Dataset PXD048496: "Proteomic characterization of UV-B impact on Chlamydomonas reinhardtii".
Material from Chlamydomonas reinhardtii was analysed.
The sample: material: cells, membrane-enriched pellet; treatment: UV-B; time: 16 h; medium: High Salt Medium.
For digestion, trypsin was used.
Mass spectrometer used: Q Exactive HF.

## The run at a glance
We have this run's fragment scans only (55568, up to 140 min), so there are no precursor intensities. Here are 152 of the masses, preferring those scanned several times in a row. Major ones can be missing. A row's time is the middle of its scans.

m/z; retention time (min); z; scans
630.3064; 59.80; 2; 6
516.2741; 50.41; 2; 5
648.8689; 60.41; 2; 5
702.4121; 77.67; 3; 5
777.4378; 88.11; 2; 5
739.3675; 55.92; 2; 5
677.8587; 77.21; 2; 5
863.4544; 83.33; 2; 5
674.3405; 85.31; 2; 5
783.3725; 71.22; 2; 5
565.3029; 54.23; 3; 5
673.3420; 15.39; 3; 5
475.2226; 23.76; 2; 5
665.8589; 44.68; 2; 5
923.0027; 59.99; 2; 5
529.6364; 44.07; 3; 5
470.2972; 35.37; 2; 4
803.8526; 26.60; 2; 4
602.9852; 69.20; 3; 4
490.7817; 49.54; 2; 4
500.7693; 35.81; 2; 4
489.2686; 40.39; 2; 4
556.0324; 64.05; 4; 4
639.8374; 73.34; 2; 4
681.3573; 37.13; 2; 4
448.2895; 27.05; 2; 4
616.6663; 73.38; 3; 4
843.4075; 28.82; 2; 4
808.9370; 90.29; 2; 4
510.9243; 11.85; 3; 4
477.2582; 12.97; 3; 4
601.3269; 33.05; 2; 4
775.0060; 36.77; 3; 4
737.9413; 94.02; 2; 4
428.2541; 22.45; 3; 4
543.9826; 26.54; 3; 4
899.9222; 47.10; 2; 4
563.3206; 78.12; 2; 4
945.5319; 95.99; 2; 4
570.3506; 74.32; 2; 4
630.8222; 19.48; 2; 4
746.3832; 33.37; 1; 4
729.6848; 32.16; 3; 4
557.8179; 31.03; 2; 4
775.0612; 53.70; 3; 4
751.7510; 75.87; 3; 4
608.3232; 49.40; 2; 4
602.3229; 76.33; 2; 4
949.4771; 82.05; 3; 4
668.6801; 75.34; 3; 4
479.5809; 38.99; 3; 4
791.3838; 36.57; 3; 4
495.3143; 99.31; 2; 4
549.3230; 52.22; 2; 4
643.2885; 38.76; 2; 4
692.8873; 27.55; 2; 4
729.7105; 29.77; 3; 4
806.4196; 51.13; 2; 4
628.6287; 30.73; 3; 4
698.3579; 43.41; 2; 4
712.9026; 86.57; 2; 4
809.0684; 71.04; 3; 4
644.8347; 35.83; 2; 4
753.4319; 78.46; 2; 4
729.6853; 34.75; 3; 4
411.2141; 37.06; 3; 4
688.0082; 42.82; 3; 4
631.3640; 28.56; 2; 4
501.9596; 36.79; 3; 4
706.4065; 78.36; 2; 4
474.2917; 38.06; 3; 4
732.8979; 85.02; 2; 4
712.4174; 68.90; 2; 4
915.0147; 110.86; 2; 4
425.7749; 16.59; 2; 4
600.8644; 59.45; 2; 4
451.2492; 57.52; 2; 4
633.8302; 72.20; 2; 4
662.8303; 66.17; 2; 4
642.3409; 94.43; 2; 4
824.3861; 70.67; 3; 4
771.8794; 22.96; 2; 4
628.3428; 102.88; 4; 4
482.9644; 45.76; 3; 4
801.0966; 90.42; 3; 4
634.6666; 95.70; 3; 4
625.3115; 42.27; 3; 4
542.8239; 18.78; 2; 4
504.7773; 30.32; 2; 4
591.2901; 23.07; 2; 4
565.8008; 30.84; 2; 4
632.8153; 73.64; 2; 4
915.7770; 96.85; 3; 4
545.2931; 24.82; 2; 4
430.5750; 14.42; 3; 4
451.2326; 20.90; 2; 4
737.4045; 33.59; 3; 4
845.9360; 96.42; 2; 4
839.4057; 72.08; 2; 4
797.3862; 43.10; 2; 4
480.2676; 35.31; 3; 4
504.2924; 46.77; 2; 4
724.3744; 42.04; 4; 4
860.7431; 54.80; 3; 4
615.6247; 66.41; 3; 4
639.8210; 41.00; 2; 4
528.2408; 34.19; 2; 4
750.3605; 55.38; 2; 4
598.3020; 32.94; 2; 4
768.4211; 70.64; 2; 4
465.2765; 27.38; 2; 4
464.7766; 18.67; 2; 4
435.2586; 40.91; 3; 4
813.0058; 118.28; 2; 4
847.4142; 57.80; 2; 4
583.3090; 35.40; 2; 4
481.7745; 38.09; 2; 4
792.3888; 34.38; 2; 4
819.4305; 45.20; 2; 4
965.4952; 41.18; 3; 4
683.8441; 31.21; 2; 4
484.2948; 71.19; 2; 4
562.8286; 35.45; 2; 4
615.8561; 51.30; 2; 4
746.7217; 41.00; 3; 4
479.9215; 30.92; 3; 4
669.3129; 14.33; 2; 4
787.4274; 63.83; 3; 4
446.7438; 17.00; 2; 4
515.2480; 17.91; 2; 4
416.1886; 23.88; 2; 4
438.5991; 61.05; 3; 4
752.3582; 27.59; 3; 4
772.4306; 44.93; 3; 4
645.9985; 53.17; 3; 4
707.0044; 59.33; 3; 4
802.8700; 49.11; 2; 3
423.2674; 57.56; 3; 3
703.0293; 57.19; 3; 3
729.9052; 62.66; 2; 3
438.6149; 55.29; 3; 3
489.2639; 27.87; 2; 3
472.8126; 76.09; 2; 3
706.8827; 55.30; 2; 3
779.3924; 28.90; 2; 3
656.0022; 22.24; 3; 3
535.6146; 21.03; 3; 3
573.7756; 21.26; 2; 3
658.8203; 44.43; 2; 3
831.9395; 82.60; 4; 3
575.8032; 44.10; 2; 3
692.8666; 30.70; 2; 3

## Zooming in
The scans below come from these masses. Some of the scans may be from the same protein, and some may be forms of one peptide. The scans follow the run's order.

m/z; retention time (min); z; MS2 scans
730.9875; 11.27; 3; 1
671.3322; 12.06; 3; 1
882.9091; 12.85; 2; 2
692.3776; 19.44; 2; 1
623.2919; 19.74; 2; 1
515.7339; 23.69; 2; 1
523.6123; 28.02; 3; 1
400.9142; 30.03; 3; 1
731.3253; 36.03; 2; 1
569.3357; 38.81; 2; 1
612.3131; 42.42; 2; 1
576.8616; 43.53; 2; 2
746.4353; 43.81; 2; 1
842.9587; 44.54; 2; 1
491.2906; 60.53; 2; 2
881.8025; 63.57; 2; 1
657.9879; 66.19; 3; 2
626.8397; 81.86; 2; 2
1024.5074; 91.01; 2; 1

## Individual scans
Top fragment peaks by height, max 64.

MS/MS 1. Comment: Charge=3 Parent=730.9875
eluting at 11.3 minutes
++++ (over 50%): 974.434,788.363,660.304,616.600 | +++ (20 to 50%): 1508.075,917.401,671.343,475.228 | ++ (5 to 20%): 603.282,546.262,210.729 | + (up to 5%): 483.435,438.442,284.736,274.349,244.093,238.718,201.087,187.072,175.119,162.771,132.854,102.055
Candidate peptides:
- AEAGPASTSSSAAEGEGAGGAGGGER	90%
Identified fragments: 102.055: imm E, 175.119: y1, 187.072: int. EG, 201.087: b2, 244.093: int. GEG, 475.228: y5, 546.262: y6, 603.282: y7, 660.304: y8, 788.363: y10, 917.401: y11, 974.434: y12

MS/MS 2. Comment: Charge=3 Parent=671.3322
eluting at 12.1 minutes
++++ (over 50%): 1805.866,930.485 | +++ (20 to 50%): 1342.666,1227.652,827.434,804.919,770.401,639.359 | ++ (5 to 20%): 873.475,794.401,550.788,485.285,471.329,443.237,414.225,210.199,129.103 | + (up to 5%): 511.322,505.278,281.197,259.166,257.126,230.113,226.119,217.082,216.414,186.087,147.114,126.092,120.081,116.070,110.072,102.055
Candidate peptides:
- ANSEASTGSFKGPHPVPGGGR as its M+2 isotope	90%
Identified fragments: 102.055: imm E, 110.072: imm H, 120.081: imm F, 186.087: b2, 217.082: int. SE, 443.237: y5, 639.359: y7, 804.919: y17++, 873.475: y9, 930.485: y10

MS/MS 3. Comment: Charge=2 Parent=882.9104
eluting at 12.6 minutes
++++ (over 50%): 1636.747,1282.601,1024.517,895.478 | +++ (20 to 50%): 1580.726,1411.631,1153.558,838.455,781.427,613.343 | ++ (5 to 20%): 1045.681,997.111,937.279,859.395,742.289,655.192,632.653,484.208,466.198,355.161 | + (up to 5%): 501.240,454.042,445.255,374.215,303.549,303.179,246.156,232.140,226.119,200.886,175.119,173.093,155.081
Candidate peptides:
- GAPGAEEEEGGPAPAAAAGR	99%
Identified fragments: 155.081: int. PG, 175.119: y1, 226.119: b3, 232.140: y2, 303.179: y3, 355.161: int. PGAE, 374.215: y4, 445.255: y5, 613.343: y7, 781.427: y9, 838.455: y10, 895.478: y11, 1024.517: y12, 1153.558: y13, 1282.601: y14, 1411.631: y15, 1636.747: y18

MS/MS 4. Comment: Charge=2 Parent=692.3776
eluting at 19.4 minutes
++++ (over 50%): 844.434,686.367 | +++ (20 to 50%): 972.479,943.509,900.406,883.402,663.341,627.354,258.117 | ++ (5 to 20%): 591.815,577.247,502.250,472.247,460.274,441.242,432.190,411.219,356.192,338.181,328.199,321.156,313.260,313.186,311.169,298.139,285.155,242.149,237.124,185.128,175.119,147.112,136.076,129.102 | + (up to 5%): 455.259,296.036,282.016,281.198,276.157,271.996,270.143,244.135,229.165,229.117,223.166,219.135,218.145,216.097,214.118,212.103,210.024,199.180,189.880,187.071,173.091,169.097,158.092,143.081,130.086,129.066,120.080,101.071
Candidate peptides:
- ALQQVGTPEALEK	99%
Identified fragments: 101.071: imm Q, 129.102: y1-H2O, 130.086: y1-NH3, 147.112: y1, 185.128: b2, 276.157: y2, 285.155: int. QVG, 298.139: int. PEA, 313.186: b3, 356.192: int. QQV, 411.219: int. PEAL, 441.242: b4, 460.274: y4, 686.367: y6, 844.434: y8, 943.509: y9

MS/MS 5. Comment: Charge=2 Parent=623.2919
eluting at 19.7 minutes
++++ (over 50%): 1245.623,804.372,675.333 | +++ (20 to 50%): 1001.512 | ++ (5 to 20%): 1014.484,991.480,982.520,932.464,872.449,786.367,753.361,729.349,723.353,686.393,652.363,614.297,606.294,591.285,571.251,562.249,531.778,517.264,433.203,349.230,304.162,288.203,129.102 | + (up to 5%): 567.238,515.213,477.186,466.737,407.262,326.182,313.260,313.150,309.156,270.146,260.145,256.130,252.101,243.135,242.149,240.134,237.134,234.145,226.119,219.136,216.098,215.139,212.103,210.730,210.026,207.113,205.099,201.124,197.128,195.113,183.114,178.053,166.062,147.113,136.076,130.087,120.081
Candidate peptides:
- (pyro)-QAMKELEEER	99%
Identified fragments: 304.162: y2, 433.203: y3, 466.737: y7++, 562.249: y4, 571.251: b5, 675.333: y5, 786.367: y6-H2O, 804.372: y6, 932.464: y7

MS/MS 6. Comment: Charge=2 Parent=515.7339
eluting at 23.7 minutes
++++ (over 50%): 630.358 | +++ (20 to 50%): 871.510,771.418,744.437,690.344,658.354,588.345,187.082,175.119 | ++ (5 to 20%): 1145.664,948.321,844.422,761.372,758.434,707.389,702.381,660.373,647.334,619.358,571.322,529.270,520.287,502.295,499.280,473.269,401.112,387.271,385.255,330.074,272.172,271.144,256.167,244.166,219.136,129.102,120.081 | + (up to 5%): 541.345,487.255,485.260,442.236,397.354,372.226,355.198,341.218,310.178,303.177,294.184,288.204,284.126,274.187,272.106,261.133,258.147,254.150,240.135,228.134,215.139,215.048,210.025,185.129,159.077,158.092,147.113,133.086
Candidate peptides:
- C(pyrocam)ADAGADIVR	75%
- another sequence or form	25%
Identified fragments: 158.092: y1-NH3, 175.119: y1, 215.048: b2, 274.187: y2, 330.074: b3, 387.271: y3, 401.112: b4, 502.295: y4, 630.358: y6

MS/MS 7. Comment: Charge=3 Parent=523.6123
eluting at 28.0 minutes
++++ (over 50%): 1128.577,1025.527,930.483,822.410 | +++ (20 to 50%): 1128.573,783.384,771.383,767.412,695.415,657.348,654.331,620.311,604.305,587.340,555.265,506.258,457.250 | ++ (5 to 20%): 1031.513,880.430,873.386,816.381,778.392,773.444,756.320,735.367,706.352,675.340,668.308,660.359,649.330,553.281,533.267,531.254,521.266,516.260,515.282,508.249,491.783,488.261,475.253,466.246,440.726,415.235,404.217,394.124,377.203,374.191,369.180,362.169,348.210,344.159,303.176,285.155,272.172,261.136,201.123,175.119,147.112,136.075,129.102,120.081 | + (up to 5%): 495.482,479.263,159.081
Candidate peptides:
- AAAGGIPTYIVHDAGR	99%
Identified fragments: 136.075: imm Y, 175.119: y1, 303.176: y3, 344.159: int. PTY-H2O, 362.169: int. PTY, 475.253: int. IPTY, 516.260: y9++, 555.265: y5, 654.331: y6, 767.412: y7, 930.483: y8, 1031.513: y9, 1128.577: y10

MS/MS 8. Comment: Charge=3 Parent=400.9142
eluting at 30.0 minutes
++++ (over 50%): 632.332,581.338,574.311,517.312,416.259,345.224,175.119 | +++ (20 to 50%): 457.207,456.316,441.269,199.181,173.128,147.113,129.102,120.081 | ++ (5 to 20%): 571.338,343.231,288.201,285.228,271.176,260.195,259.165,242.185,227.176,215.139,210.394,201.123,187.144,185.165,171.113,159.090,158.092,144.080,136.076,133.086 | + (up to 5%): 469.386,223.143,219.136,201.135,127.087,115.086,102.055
Candidate peptides:
- KLTLIDTAGIR	99%
Identified fragments: 158.092: y1-NH3, 171.113: int. GI, 175.119: y1, 187.144: int. LT-CO, 199.181: int. LI-CO, 215.139: int. LT, 227.176: int. LI, 242.185: b2, 271.176: y2-NH3, 288.201: y2, 343.231: b3, 345.224: y3, 416.259: y4, 456.316: b4, 517.312: y5, 632.332: y6

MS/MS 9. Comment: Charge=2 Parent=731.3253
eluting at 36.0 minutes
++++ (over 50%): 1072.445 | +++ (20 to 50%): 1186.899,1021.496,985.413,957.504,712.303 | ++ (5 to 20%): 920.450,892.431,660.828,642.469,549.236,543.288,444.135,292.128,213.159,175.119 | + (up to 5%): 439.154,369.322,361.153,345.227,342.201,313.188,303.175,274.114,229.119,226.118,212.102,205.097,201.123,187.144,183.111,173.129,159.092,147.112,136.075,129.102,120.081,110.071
Candidate peptides: no confident match

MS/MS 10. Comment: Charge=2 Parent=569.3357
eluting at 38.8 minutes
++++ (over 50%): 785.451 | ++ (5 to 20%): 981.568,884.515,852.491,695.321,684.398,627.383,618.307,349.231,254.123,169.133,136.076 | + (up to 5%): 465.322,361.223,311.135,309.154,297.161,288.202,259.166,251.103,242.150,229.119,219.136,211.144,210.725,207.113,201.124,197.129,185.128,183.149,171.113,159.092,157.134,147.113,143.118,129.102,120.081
Candidate peptides:
- GVPVTGPLELR	99%
Identified fragments: 129.102: a2, 169.133: int. VP-CO, 183.149: int. PL-CO, 197.129: int. VP, 201.124: int. VT, 211.144: int. PL, 288.202: y2, 627.383: y5, 684.398: y6, 785.451: y7, 884.515: y8, 981.568: y9

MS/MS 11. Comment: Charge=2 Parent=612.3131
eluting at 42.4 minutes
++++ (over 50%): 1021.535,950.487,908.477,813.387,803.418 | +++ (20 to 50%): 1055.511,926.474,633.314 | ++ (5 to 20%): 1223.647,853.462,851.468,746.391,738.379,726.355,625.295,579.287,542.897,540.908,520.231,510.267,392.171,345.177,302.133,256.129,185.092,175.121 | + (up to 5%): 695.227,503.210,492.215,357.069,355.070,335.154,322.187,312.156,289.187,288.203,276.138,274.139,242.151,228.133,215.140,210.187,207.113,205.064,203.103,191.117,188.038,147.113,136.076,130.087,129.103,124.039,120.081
Candidate peptides:
- TTAFGLLQGC(cam)R	99%
Identified fragments: 120.081: imm F, 175.121: y1, 185.092: b2-H2O, 203.103: b2, 242.151: int. LQ, 256.129: b3-H2O, 274.139: b3, 335.154: y2, 392.171: y3, 503.210: y4-NH3, 520.231: y4, 633.314: y5, 746.391: y6, 803.418: y7, 950.487: y8, 1021.535: y9

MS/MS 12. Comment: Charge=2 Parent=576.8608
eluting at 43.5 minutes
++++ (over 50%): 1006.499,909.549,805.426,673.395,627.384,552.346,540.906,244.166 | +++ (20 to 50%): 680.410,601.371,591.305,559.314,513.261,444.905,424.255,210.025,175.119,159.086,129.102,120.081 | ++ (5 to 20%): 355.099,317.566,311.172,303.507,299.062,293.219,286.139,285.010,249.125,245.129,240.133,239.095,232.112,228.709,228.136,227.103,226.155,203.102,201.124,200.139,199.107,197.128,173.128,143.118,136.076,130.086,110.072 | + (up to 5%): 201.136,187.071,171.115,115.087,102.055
Candidate peptides:
- KPVNLPFLPK	90%
Identified fragments: 120.081: imm F, 129.102: y1-H2O, 130.086: y1-NH3, 226.155: b2, 244.166: y2, 311.172: int. PVN, 424.255: int. PVNL, 552.346: b5, 601.371: y5, 909.549: b8

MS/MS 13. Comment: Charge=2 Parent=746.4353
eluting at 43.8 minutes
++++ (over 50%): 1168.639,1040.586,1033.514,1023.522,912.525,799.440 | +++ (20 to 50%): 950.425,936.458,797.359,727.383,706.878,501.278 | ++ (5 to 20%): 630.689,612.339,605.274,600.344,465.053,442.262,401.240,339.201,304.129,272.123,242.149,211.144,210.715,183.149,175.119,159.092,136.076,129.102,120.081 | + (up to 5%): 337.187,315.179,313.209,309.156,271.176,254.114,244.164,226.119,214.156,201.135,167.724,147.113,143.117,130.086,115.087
Candidate peptides:
- IPLQQLAQVPASAR	99%
Identified fragments: 175.119: y1, 183.149: a2, 211.144: b2, 214.156: int. LQ-CO, 242.149: int. LQ, 315.179: y3-H2O, 339.201: int. PLQ, 501.278: y5, 600.344: y6, 799.440: y8, 912.525: y9, 1040.586: y10, 1168.639: y11

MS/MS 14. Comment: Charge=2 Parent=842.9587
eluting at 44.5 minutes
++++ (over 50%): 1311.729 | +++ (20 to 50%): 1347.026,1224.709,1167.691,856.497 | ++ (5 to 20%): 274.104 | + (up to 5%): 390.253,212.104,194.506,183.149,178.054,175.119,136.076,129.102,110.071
Candidate peptides:
- ASDVSGPITGAAAVALQR as its M+1 isotope	90%
Identified fragments: 175.119: y1, 274.104: b3, 856.497: y9, 1167.691: y12, 1224.709: y13, 1311.729: y14

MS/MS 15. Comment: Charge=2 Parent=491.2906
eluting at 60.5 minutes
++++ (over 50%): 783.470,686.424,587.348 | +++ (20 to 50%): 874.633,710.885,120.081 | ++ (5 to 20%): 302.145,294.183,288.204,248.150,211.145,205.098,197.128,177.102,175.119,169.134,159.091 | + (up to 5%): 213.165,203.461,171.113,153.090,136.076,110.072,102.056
Candidate peptides:
- LPPSIGELR	45%
- another sequence or form	55%
Identified fragments: 102.056: imm E, 175.119: y1, 211.145: b2, 288.204: y2, 294.183: y5++, 587.348: y5

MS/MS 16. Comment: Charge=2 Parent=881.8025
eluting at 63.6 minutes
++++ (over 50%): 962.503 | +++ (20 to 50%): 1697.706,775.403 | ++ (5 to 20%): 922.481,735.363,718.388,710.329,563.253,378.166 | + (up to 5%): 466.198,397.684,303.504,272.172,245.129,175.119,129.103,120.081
Candidate peptides: no peptide assigned

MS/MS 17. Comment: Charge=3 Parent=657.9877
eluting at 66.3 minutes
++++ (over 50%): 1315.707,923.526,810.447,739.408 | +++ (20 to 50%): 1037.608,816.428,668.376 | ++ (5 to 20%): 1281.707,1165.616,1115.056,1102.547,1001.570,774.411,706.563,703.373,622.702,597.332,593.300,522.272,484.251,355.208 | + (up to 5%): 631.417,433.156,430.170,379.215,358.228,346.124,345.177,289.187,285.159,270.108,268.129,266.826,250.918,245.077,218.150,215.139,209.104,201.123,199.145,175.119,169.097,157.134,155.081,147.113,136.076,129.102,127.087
Candidate peptides:
- ATDSDTTDEILAAAIEHAK	99%
Identified fragments: 129.102: y1-H2O, 147.113: y1, 155.081: b2-H2O, 201.123: y2-NH3, 209.104: int. HA, 218.150: y2, 245.077: int. DE, 270.108: b3-H2O, 346.124: int. TDE, 355.208: y3, 433.156: int. DTTD, 484.251: y4, 597.332: y5, 668.376: y6, 739.408: y7, 810.447: y8, 923.526: y9

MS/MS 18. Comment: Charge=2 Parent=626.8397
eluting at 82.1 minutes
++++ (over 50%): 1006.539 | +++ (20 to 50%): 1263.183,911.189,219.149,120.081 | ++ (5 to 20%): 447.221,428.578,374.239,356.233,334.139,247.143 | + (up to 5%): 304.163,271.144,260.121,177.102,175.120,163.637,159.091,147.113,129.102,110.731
Candidate peptides:
- FVGFELWQVK	90%
Identified fragments: 120.081: imm F, 129.102: y1-H2O, 147.113: y1, 159.091: imm W, 219.149: a2, 247.143: b2, 304.163: b3, 334.139: int. GFE, 374.239: y3, 447.221: int. GFEL, 1006.539: y8

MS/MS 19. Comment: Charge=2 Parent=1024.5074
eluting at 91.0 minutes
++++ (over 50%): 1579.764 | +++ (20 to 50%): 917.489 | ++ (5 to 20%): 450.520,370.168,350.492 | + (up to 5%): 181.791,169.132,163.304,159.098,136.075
Candidate peptides:
- TGGGPVGYEEIAEAAFGPLGR	60%
- another sequence or form	40%
Identified fragments: 136.075: imm Y, 370.168: b5, 917.489: y9, 1579.764: y15

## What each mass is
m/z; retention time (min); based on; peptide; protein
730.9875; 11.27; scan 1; AEAGPASTSSSAAEGEGAGGAGGGER; Mitochondrial ribonuclease P catalytic subunit (A0A2K3CZ39)
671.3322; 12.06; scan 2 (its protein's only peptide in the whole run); ANSEASTGSFKGPHPVPGGGR as its M+2 isotope; Fructose-bisphosphate aldolase (A8JCY4) (rests on one peptide)
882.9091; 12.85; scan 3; GAPGAEEEEGGPAPAAAAGR; Disease resistance R13L4/SHOC-2-like LRR domain-containing protein (A0A2K3DUZ3)
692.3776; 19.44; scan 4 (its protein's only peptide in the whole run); ALQQVGTPEALEK; Uncharacterized protein (A8HUJ5) (rests on one peptide)
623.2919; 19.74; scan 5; (pyro)-QAMKELEEER; SAM-dependent MTase RsmB/NOP-type domain-containing protein (A0A2K3DNJ8)
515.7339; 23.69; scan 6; C(pyrocam)ADAGADIVR (uncertain); HDS, if the peptide is right
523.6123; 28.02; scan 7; AAAGGIPTYIVHDAGR; peptidyl-tRNA hydrolase (A0A2K3CS54)
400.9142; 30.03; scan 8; KLTLIDTAGIR; GTPase Der (A0A2K3CTD6)
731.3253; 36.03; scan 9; not assigned; -
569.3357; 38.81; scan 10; GVPVTGPLELR; SEC7 domain-containing protein (A0A2K3DK25)
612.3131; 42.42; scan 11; TTAFGLLQGC(cam)R; HDS
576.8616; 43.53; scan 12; KPVNLPFLPK; Reticulon-like protein (A0A2K3DRI8)
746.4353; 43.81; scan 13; IPLQQLAQVPASAR; SEC7 domain-containing protein (A0A2K3DK25)
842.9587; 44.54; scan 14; ASDVSGPITGAAAVALQR as its M+1 isotope; SEC7 domain-containing protein (A0A2K3DK25)
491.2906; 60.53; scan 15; LPPSIGELR (only a guess); Disease resistance R13L4/SHOC-2-like LRR domain-containing protein (A0A2K3DUZ3), if the peptide is right
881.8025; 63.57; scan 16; not assigned; -
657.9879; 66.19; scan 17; ATDSDTTDEILAAAIEHAK; Pyruvate kinase (A8IVR6)
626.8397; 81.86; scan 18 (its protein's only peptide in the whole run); FVGFELWQVK; Calreticulin (Q9STD3) (rests on one peptide)
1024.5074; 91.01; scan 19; TGGGPVGYEEIAEAAFGPLGR (uncertain); Amino acid transporter transmembrane domain-containing protein (A8IF06), if the peptide is right

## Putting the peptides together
- Scans 10, 13 and 14: 3 peptides of SEC7 domain-containing protein (CHLRE_07g334100v5, A0A2K3DK25). These scans cover residues 84-101, 571-581 and 889-902 of its 1506 residues.